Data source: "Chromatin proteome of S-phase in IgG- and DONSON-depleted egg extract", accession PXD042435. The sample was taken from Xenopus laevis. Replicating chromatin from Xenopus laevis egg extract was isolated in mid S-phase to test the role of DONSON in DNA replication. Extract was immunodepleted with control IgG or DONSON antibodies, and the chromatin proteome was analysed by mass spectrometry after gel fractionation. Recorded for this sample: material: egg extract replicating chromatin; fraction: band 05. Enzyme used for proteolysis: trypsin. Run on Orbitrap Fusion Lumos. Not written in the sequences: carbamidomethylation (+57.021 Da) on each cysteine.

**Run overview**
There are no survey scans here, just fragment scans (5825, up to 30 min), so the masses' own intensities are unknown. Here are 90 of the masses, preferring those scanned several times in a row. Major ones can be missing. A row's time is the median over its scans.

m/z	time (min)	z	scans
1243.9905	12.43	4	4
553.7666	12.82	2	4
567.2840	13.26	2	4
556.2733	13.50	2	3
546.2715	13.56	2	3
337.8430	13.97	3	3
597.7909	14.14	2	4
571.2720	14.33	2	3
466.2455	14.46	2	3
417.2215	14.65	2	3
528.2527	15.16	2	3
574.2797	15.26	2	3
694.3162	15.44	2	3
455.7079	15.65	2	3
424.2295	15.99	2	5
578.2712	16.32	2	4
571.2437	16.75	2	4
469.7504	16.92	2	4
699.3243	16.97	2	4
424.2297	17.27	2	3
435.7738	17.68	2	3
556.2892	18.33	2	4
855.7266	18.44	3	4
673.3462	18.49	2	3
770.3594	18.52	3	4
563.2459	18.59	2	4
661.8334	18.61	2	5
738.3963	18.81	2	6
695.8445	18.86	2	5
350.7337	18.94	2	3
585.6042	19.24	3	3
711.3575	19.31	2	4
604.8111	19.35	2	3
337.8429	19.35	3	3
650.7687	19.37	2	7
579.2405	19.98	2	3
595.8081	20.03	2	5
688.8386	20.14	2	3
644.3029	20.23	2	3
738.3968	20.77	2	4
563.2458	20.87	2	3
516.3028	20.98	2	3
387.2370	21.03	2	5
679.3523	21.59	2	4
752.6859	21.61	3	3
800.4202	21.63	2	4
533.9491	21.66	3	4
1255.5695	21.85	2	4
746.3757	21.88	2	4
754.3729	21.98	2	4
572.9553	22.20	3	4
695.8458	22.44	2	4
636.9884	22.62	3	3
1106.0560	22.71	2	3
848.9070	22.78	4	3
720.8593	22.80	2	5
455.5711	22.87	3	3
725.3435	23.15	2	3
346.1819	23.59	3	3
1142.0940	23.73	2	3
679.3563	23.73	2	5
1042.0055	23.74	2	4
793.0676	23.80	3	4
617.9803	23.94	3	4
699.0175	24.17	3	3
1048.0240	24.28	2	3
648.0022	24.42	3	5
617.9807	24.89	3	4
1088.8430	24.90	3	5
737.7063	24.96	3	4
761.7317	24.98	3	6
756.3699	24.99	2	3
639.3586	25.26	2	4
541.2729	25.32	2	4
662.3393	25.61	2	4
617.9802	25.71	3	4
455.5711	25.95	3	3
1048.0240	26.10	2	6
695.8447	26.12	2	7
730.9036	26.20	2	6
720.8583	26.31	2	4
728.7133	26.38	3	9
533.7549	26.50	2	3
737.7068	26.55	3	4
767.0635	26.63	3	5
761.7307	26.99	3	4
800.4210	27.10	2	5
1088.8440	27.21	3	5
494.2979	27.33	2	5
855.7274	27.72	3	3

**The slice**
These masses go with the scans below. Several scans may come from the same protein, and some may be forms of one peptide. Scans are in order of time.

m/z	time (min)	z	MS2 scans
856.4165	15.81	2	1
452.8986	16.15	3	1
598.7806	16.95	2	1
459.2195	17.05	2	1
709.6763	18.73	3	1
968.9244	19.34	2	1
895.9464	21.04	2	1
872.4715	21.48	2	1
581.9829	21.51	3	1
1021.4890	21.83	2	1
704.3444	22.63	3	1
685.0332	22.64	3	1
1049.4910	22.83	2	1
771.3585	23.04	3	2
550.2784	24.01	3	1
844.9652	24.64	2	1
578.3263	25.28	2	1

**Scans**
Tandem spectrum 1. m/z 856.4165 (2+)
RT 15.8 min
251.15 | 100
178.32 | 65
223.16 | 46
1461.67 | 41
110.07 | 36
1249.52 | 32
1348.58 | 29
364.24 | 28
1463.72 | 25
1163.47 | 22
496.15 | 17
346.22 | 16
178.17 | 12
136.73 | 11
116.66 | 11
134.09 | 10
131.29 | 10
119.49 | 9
Rank 1: HLLVSNSGGDGEEIER [0.60]
Protein: Nuclear pore complex protein Nup155 (nup155.L, Q7ZWL0), if the peptide is right
Assigned peaks: b(2) at 251.15; a(2) at 223.16; y(14) at 1461.67; immonium H at 110.07; y(12) at 1249.52; y(13) at 1348.58; b(3) at 364.24; b(3)-H2O at 346.22

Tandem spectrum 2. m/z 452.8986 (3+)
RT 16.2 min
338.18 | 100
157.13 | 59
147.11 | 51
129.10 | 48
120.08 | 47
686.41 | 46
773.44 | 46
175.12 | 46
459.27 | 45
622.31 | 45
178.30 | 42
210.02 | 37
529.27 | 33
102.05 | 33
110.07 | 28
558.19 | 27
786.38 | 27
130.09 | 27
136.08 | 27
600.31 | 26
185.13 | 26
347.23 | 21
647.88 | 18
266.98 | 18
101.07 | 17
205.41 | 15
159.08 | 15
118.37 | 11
Rank 1: LADM[Oxidation]HSPEISLK [0.98]
Protein: Nuclear pore complex protein Nup155 (nup155.L, Q7ZWL0)
Assigned peaks: a(2) at 157.13; y(1) at 147.11; y(1)-H2O at 129.10; y(6) at 686.41; y(7) at 773.44; y(11)²⁺ at 622.31; y(9)²⁺ at 529.27; immonium E at 102.05; immonium H at 110.07; y(1)-NH3 at 130.09; b(2) at 185.13; y(3) at 347.23

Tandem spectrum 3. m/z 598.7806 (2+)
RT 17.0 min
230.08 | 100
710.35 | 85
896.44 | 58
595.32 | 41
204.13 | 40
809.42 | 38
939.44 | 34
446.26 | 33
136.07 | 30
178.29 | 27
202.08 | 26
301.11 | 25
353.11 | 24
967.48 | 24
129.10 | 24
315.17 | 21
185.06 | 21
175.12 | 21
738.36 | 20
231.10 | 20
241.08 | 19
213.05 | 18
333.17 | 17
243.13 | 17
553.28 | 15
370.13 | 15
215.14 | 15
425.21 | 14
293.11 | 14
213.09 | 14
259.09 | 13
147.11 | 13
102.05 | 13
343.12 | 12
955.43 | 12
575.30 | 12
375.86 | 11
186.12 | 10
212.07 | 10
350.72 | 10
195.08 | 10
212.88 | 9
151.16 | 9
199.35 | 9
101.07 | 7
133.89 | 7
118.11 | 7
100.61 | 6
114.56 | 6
Rank 1: DNASVDGISYR [0.99]
Protein: Nuclear pore complex protein Nup155 (nup155.L, Q7ZWL0)
Assigned peaks: b(2) at 230.08; y(6) at 710.35; y(8) at 896.44; y(5) at 595.32; y(7) at 809.42; immonium Y at 136.07; a(2) at 202.08; b(3) at 301.11; y(9) at 967.48; y(1) at 175.12; b(2)-NH3 at 213.05; b(4)-H2O at 370.13; y(3) at 425.21; b(2)-H2O at 212.07

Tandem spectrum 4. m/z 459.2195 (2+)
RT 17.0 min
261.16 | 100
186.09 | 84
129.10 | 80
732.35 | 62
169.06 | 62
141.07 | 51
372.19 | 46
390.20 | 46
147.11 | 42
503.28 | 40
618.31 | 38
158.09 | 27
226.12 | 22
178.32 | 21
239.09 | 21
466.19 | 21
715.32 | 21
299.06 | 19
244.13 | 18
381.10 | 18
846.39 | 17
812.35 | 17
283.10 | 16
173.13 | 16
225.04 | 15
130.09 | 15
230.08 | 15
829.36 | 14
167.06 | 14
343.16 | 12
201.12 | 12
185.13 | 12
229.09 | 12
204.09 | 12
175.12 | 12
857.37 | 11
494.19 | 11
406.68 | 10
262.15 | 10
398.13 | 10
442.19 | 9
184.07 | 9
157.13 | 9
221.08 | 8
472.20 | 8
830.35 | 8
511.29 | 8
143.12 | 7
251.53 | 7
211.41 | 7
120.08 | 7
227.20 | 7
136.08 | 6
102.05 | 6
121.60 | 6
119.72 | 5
Rank 1: ANNDLENK [0.99]
Assigned peaks: y(2) at 261.16; b(2) at 186.09; y(1)-H2O at 129.10; y(6) at 732.35; b(2)-NH3 at 169.06; y(3)-H2O at 372.19; y(3) at 390.20; y(1) at 147.11; y(4) at 503.28; y(5) at 618.31; a(2) at 158.09; y(6)-NH3 at 715.32; y(2)-NH3 at 244.13; y(7) at 846.39; b(3)-NH3 at 283.10; y(1)-NH3 at 130.09; int. ND at 230.08; y(7)-NH3 at 829.36; int. NDL at 343.16; int. NN at 229.09; b(4)-NH3 at 398.13; immonium E at 102.05

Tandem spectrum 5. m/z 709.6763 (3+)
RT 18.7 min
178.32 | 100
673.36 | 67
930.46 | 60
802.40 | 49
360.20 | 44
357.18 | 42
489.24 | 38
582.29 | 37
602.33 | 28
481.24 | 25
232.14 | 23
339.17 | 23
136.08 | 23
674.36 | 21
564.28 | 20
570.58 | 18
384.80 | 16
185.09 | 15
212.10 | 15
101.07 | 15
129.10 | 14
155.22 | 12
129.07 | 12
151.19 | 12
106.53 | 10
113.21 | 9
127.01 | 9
Rank 1: PSATPGAPAASAAM[Oxidation]QEALEGAGR [0.90]
Protein: Nuclear pore complex protein Nup155 (nup155.L, Q7ZWL0)
Assigned peaks: y(7) at 673.36; y(9) at 930.46; y(8) at 802.40; y(4) at 360.20; b(4) at 357.18; y(5) at 489.24; b(7) at 582.29; y(2) at 232.14; b(4)-H2O at 339.17; b(7)-H2O at 564.28; b(2) at 185.09; immonium Q at 101.07; int. GA at 129.07

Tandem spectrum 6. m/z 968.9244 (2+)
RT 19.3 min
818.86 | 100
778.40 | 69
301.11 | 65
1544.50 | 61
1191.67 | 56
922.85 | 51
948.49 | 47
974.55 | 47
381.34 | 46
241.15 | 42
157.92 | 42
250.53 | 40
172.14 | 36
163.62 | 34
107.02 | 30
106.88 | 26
Rank 1: NGEPEEDM[Oxidation]AGLQAFQER [0.60]
Protein: Nuclear pore complex protein Nup155 (nup155.L, Q7ZWL0), if the peptide is right
Assigned peaks: y(14)²⁺ at 818.86; y(6) at 778.40; b(3) at 301.11; y(8) at 948.49

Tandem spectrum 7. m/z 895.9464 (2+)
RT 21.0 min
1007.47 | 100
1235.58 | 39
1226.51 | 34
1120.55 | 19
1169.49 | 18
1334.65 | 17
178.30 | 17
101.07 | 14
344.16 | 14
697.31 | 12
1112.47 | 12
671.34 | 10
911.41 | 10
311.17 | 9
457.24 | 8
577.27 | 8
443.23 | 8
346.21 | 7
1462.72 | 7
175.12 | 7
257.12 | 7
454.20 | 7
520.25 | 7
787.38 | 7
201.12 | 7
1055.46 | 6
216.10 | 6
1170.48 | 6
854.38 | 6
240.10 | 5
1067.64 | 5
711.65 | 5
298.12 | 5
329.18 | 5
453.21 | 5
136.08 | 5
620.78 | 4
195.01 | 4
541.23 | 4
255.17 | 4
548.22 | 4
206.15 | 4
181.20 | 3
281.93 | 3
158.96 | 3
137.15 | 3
Rank 1: ISQQVDLPNVCAQYR [0.99]
Protein: Nuclear pore complex protein Nup155 (nup155.L, Q7ZWL0)
Assigned peaks: y(8) at 1007.47; y(10) at 1235.58; y(9) at 1120.55; y(11) at 1334.65; immonium Q at 101.07; int. SQQ at 344.16; y(5) at 697.31; b(6) at 671.34; b(3)-H2O at 311.17; b(4) at 457.24; int. SQQV at 443.23; y(12) at 1462.72; y(1) at 175.12; int. QQ at 257.12; y(4)-NH3 at 520.25; y(13)-NH3²⁺ at 787.38; b(2) at 201.12; int. SQ at 216.10; b(3) at 329.18; immonium Y at 136.08

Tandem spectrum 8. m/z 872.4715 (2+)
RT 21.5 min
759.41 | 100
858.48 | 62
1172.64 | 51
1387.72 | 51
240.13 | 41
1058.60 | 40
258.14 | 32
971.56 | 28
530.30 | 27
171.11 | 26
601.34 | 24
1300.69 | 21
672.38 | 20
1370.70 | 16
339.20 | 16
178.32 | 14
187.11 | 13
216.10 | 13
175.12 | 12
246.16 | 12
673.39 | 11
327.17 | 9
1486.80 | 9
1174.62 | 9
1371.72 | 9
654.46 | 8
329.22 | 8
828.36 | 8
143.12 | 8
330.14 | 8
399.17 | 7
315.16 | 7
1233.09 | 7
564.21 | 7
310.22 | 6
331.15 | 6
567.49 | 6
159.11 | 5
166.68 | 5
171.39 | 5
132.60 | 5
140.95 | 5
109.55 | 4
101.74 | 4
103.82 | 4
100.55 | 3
Rank 1: VASVSQNSLVSAAGNIAR [0.99]
Protein: Nuclear pore complex protein Nup155 (nup155.L, Q7ZWL0)
Assigned peaks: y(8) at 759.41; y(9) at 858.48; y(12) at 1172.64; y(14) at 1387.72; b(3)-H2O at 240.13; y(11) at 1058.60; b(3) at 258.14; y(10) at 971.56; y(5) at 530.30; b(2) at 171.11; y(6) at 601.34; y(13) at 1300.69; y(7) at 672.38; y(14)-NH3 at 1370.70; b(4)-H2O at 339.20; int. SV at 187.11; int. SQ at 216.10; y(1) at 175.12; y(2) at 246.16; y(15) at 1486.80; a(2) at 143.12; int. SQN at 330.14; int. VSQ at 315.16; int. SV-CO at 159.11

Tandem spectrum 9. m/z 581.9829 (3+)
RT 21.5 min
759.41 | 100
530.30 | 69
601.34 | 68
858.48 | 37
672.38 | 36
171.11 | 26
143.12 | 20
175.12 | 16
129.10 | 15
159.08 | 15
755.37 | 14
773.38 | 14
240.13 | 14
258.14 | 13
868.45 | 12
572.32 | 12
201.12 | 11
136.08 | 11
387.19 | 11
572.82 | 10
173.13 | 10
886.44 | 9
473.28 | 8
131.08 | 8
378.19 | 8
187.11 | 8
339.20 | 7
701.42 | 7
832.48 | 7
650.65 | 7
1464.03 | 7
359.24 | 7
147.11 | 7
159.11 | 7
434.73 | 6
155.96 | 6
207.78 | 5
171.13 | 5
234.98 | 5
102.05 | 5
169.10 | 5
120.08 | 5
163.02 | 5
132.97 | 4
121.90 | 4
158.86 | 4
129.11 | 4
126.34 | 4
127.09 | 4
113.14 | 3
The same neutral mass as scan 8, at another charge and at about the same time. Recurring here: scan 8's b(2), b(3), y(1), y(5), y(6), y(7), y(8) and y(9).
Rank 1: VASVSQNSLVSAAGNIAR [0.99]
Protein: Nuclear pore complex protein Nup155 (nup155.L, Q7ZWL0)
Assigned peaks: y(8) at 759.41; y(5) at 530.30; y(6) at 601.34; y(9) at 858.48; y(7) at 672.38; b(2) at 171.11; a(2) at 143.12; y(1) at 175.12; int. AS at 159.08; b(8)-H2O at 755.37; b(8) at 773.38; b(3)-H2O at 240.13; b(3) at 258.14; b(9)-H2O at 868.45; int. SL at 201.12; int. SL-CO at 173.13; y(4) at 473.28; int. AS-CO at 131.08; int. SV at 187.11; b(4)-H2O at 339.20; y(3) at 359.24; int. SV-CO at 159.11; int. SV-H2O at 169.10; immonium R at 129.11

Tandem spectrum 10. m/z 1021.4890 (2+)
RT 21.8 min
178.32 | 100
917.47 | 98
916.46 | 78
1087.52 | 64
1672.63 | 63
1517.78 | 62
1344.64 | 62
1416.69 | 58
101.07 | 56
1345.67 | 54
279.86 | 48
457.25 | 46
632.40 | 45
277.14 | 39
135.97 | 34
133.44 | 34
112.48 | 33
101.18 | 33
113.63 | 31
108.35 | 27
Rank 1: YSQFTAGSLGNPGFGTPANR [0.60]
Protein: Nuclear pore complex protein Nup155 (nup155.L, Q7ZWL0), if the peptide is right
Assigned peaks: y(9) at 916.46; y(11) at 1087.52; y(14) at 1344.64; immonium Q at 101.07; y(4) at 457.25

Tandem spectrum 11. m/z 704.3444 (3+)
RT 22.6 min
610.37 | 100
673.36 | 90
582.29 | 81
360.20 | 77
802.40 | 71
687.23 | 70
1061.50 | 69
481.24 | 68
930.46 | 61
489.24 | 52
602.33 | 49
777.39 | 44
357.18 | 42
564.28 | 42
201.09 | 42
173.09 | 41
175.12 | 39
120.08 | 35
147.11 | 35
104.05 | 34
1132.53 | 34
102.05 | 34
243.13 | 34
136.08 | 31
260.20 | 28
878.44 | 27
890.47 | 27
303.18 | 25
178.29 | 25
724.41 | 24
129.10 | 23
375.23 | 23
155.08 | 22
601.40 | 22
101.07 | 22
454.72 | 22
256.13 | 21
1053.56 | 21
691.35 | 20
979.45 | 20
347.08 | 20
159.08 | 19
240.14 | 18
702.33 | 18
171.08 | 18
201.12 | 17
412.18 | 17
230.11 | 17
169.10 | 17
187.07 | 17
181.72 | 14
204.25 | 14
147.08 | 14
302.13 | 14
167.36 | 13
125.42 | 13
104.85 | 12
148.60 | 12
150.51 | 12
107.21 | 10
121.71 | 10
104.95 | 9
Against scan 5, this peptide measures about 16.00 Da lighter. Shared peaks include scan 5's b(4), b(7), y(4), y(5), y(7), y(8) and y(9).
Rank 1: PSATPGAPAASAAMQEALEGAGR [0.99]
Protein: Nuclear pore complex protein Nup155 (nup155.L, Q7ZWL0)
Assigned peaks: y(7) at 673.36; b(7) at 582.29; y(4) at 360.20; y(8) at 802.40; y(10) at 1061.50; y(9) at 930.46; y(5) at 489.24; y(6) at 602.33; b(4) at 357.18; b(7)-H2O at 564.28; y(1) at 175.12; immonium M at 104.05; y(11) at 1132.53; immonium E at 102.05; y(3) at 303.18; immonium Q at 101.07; b(3) at 256.13; int. APA at 240.14; int. AAS at 230.11

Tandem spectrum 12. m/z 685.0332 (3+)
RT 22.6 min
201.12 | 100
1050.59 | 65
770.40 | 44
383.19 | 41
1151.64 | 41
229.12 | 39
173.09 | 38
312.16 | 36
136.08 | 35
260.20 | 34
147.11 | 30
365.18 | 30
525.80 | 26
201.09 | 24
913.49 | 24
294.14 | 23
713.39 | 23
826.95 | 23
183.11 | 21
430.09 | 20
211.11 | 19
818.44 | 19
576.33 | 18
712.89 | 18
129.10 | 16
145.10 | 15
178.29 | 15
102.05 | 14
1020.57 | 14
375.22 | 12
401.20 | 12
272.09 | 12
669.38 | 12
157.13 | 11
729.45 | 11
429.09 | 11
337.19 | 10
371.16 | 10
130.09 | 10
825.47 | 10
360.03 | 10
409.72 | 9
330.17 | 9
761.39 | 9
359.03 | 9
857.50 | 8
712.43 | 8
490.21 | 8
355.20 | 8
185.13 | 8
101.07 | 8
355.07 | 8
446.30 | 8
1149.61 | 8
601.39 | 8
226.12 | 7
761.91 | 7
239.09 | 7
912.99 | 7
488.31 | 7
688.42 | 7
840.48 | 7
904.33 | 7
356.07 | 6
Rank 1: EVTAIDSSVTPQHLESVLK [0.99]
Protein: Nuclear pore complex protein Nup155 (nup155.L, Q7ZWL0)
Assigned peaks: a(2) at 201.12; y(9) at 1050.59; y(14)²⁺ at 770.40; b(4)-H2O at 383.19; y(10) at 1151.64; b(2) at 229.12; int. TA at 173.09; b(3)-H2O at 312.16; y(2) at 260.20; y(1) at 147.11; y(9)²⁺ at 525.80; y(13)²⁺ iso1 at 713.39; y(15)²⁺ at 826.95; b(2)-H2O at 211.11; y(10)²⁺ at 576.33; y(13)²⁺ at 712.89; y(1)-H2O at 129.10; int. TA-CO at 145.10; a(1) at 102.05; b(4) at 401.20; y(12)²⁺ at 669.38; int. AI-CO at 157.13; y(1)-NH3 at 130.09; y(7) at 825.47; b(3) at 330.17; y(14)-H2O²⁺ at 761.39; int. AI at 185.13; immonium Q at 101.07; y(4) at 446.30; int. PQ at 226.12; y(17)²⁺ at 912.99; y(6) at 688.42

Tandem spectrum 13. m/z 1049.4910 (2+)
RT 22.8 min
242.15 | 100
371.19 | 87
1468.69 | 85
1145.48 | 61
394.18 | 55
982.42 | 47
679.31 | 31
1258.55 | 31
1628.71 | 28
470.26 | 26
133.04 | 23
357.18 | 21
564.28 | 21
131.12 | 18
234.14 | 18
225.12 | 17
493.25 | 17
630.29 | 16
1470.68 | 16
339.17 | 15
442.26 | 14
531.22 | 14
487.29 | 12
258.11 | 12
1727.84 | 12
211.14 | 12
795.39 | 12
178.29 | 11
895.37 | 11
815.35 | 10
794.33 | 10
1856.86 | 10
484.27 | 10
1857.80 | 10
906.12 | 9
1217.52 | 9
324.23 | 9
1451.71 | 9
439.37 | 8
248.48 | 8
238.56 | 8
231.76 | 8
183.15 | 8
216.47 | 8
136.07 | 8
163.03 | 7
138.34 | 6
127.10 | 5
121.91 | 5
Rank 1: LQEVCPLLYSTDDAVCSK [0.99]
Protein: Nuclear pore complex protein Nup155 (nup155.L, Q7ZWL0)
Assigned peaks: b(2) at 242.15; b(3) at 371.19; y(13) at 1468.69; y(10) at 1145.48; y(3) at 394.18; y(9) at 982.42; y(6) at 679.31; y(11) at 1258.55; y(14) at 1628.71; b(4) at 470.26; immonium C(cam) at 133.04; int. QEV at 357.18; y(5) at 564.28; y(2) at 234.14; b(2)-NH3 at 225.12; y(4) at 493.25; b(5) at 630.29; int. QEV-H2O at 339.17; a(4) at 442.26; int. PLLY at 487.29; int. QE at 258.11; int. PL at 211.14; y(8) at 895.37; y(7) at 794.33; y(16) at 1856.86; int. PLL at 324.23; int. PL-CO at 183.15; immonium Y at 136.07

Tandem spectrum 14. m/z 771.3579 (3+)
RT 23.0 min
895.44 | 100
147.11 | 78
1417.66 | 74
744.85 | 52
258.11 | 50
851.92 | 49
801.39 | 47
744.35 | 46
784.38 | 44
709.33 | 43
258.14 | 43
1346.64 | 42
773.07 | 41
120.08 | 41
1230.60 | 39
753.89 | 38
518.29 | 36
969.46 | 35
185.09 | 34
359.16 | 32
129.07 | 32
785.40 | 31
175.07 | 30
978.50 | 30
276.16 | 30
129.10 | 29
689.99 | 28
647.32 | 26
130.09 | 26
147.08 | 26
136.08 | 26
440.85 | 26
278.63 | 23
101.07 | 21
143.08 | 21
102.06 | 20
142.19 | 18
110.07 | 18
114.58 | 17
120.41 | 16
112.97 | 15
Rank 1: SSTTM[Oxidation]STLAADGEFLHELEEK [0.90]
Protein: Nuclear pore complex protein Nup155 (nup155.L, Q7ZWL0)
Assigned peaks: y(1) at 147.11; y(13)²⁺ iso1 at 744.85; b(3)-H2O at 258.11; y(13)²⁺ at 744.35; y(6) at 784.38; y(2)-H2O at 258.14; immonium F at 120.08; y(10) at 1230.60; y(4) at 518.29; b(4)-H2O at 359.16; b(2) at 175.07; y(2) at 276.16; y(1)-H2O at 129.10; y(5) at 647.32; y(1)-NH3 at 130.09; a(2) at 147.08; immonium E at 102.06; immonium H at 110.07

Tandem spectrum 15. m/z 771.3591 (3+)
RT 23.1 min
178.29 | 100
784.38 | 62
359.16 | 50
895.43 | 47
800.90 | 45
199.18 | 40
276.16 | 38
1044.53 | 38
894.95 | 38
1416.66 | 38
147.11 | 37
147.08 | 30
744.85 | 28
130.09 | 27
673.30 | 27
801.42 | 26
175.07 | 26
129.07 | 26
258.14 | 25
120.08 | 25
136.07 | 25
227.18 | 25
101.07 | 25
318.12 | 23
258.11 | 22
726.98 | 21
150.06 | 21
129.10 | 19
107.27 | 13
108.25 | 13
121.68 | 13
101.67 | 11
Same precursor as scan 14 and at about the same time. Shared peaks include scan 14's b(2), y(1), y(2) and y(6).
Rank 1: SSTTM[Oxidation]STLAADGEFLHELEEK [0.90]
Protein: Nuclear pore complex protein Nup155 (nup155.L, Q7ZWL0)
Assigned peaks: y(6) at 784.38; b(4)-H2O at 359.16; y(14)²⁺ at 800.90; y(2) at 276.16; y(8) at 1044.53; y(16)²⁺ at 894.95; y(12) at 1416.66; y(1) at 147.11; a(2) at 147.08; y(1)-NH3 at 130.09; b(2) at 175.07; y(2)-H2O at 258.14; immonium F at 120.08; b(3)-H2O at 258.11; y(1)-H2O at 129.10

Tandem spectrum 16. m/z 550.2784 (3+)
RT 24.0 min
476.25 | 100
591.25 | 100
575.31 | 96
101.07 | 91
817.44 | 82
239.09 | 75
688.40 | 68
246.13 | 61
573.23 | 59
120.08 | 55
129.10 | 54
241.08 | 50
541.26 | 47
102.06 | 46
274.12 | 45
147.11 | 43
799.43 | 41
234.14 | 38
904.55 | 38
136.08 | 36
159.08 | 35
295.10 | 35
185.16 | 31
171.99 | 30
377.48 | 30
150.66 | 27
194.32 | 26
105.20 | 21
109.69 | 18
Rank 1: CITDTLQELVNQSK [0.99]
Protein: Nuclear pore complex protein Nup155 (nup155.L, Q7ZWL0)
Assigned peaks: y(4) at 476.25; b(5) at 591.25; y(5) at 575.31; immonium Q at 101.07; y(7) at 817.44; y(6) at 688.40; a(2) at 246.13; b(5)-H2O at 573.23; y(1)-H2O at 129.10; immonium E at 102.06; b(2) at 274.12; y(1) at 147.11; y(7)-H2O at 799.43; y(2) at 234.14

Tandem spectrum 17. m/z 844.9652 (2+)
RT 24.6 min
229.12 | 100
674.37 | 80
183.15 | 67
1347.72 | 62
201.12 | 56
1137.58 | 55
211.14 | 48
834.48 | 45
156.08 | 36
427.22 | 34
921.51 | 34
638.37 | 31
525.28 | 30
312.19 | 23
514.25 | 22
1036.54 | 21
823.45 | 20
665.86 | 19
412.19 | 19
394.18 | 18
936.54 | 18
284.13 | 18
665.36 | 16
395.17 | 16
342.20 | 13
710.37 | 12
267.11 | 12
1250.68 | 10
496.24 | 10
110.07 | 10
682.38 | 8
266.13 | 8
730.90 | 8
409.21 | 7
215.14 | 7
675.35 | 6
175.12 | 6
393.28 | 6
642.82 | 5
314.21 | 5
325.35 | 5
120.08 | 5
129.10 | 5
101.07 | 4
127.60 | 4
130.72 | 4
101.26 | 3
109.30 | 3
Rank 1: DLIPLTDSPVIIQQH [0.99]
Protein: Nuclear pore complex protein Nup155 (nup155.L, Q7ZWL0)
Assigned peaks: b(2) at 229.12; y(12)²⁺ at 674.37; int. IP-CO at 183.15; y(12) at 1347.72; a(2) at 201.12; y(10) at 1137.58; int. IP at 211.14; y(7) at 834.48; y(1) at 156.08; int. PLTD at 427.22; y(8) at 921.51; y(5) at 638.37; y(4) at 525.28; int. PLT at 312.19; int. PLTDS at 514.25; y(9) at 1036.54; y(12)-H2O²⁺ iso1 at 665.86; y(3) at 412.19; y(3)-H2O at 394.18; y(2) at 284.13; y(12)-H2O²⁺ at 665.36; y(3)-NH3 at 395.17; b(3) at 342.20; y(2)-NH3 at 267.11; immonium H at 110.07; y(2)-H2O at 266.13; int. LT at 215.14; a(3) at 314.21; immonium Q at 101.07

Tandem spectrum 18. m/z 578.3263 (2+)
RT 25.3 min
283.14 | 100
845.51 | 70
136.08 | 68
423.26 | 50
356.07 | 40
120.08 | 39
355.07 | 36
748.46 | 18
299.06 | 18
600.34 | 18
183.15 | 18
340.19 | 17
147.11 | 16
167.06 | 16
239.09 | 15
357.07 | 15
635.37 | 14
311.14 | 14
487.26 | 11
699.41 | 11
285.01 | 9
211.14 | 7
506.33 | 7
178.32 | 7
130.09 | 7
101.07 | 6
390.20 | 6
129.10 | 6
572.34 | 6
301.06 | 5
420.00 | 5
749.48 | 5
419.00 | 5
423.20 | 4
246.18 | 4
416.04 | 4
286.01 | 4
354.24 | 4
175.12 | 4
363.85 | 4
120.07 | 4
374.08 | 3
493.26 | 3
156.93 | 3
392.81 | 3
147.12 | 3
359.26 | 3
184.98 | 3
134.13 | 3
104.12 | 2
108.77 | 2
Rank 1: YFPLEFLVK [0.99]
Protein: Nuclear pore complex protein Nup155 (nup155.L, Q7ZWL0)
Assigned peaks: a(2) at 283.14; y(7) at 845.51; immonium Y at 136.08; y(7)²⁺ at 423.26; immonium F at 120.08; y(6) at 748.46; int. PLEFL at 600.34; int. PL-CO at 183.15; int. PLE at 340.19; y(1) at 147.11; y(5) at 635.37; b(2) at 311.14; int. FPLE at 487.26; int. PLEFLV at 699.41; int. PL at 211.14; y(4) at 506.33; y(1)-NH3 at 130.09; int. LEF at 390.20; y(1)-H2O at 129.10; y(2) at 246.18; y(3) at 359.26

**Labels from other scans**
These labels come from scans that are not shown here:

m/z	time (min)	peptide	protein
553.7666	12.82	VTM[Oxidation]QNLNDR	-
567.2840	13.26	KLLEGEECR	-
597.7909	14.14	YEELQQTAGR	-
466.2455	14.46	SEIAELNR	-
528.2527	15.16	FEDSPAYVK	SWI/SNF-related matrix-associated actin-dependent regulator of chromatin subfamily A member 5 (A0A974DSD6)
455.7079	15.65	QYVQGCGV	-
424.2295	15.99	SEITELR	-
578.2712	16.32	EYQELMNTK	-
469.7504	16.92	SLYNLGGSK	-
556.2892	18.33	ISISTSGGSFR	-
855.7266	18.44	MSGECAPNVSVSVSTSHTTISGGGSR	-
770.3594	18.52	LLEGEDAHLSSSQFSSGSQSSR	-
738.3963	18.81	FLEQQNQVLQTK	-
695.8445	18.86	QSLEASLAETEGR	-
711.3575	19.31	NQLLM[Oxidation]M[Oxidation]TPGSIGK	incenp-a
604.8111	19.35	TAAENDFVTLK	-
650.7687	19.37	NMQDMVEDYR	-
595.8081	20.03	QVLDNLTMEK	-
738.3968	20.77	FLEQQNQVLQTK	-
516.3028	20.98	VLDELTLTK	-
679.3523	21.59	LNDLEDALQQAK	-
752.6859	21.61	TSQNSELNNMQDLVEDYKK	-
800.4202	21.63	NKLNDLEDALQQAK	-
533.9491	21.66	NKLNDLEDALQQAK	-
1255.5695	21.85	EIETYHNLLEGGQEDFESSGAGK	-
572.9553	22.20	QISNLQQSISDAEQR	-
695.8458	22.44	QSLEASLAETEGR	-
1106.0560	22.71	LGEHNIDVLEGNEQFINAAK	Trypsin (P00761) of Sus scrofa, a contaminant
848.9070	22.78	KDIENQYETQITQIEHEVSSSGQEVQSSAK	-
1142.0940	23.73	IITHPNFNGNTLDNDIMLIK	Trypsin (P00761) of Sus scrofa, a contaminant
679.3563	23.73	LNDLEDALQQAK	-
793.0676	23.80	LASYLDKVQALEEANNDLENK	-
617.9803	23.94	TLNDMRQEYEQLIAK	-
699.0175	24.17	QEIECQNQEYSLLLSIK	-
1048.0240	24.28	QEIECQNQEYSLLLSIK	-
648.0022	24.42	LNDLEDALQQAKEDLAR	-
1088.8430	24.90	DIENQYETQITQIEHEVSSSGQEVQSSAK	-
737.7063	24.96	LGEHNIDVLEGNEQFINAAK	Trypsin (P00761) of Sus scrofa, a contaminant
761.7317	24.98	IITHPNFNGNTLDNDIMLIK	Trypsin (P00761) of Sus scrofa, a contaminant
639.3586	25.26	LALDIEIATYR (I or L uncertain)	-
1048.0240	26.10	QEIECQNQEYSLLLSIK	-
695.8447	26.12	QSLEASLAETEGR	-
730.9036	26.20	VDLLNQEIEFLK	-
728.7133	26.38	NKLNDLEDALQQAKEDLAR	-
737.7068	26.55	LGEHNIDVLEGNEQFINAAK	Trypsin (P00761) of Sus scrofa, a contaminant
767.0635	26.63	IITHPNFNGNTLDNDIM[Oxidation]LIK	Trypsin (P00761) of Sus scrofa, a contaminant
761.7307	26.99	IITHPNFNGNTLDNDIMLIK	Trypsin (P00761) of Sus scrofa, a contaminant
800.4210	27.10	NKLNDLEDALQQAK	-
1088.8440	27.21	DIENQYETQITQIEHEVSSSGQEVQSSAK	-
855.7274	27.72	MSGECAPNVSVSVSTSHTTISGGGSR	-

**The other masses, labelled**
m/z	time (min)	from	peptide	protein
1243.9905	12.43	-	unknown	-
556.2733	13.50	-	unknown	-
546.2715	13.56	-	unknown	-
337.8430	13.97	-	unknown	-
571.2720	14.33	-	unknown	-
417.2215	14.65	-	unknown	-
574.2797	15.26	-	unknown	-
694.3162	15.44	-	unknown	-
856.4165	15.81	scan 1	HLLVSNSGGDGEEIER (uncertain)	nup155.L, if the peptide is right
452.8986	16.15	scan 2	LADM[Oxidation]HSPEISLK	nup155.L
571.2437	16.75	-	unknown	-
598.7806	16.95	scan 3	DNASVDGISYR	nup155.L
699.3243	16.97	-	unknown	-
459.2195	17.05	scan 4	ANNDLENK	-
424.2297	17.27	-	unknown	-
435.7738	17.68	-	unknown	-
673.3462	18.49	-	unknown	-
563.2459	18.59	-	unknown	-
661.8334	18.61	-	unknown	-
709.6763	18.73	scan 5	PSATPGAPAASAAM[Oxidation]QEALEGAGR	nup155.L
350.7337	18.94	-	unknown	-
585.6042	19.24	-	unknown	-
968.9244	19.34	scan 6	NGEPEEDM[Oxidation]AGLQAFQER (uncertain)	nup155.L, if the peptide is right
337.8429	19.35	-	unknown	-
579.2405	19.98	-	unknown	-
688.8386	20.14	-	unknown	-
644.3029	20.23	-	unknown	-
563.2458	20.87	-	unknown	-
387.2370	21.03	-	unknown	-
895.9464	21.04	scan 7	ISQQVDLPNVCAQYR	nup155.L
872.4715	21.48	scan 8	VASVSQNSLVSAAGNIAR	nup155.L
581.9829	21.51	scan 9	VASVSQNSLVSAAGNIAR	nup155.L
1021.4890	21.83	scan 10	YSQFTAGSLGNPGFGTPANR (uncertain)	nup155.L, if the peptide is right
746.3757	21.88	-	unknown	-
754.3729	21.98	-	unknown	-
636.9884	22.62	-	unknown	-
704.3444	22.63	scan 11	PSATPGAPAASAAMQEALEGAGR	nup155.L
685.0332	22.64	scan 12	EVTAIDSSVTPQHLESVLK	nup155.L
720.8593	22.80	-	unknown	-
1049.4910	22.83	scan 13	LQEVCPLLYSTDDAVCSK	nup155.L
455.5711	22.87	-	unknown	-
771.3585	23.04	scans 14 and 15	SSTTM[Oxidation]STLAADGEFLHELEEK	nup155.L
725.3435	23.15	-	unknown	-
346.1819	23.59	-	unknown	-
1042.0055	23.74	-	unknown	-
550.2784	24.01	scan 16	CITDTLQELVNQSK	nup155.L
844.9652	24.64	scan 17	DLIPLTDSPVIIQQH	nup155.L
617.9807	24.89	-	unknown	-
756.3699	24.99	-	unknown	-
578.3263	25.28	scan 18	YFPLEFLVK	nup155.L
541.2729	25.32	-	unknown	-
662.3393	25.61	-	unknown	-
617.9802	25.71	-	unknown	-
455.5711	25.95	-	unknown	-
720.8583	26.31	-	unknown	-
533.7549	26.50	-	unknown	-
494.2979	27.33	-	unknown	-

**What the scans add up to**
- Scans 2, 3, 5, 7, 8, 9, 11, 12, 13, 14, 15, 16, 17 and 18: 11 peptides of Nuclear pore complex protein Nup155 (nup155.L, Q7ZWL0). These scans cover residues 2-24, 309-326, 473-487, 688-706, 845-873, 904-918, 971-984, 1098-1109, 1124-1144 and 1258-1266 of its 1388 residues. Scans 1, 6 and 10 may belong here too.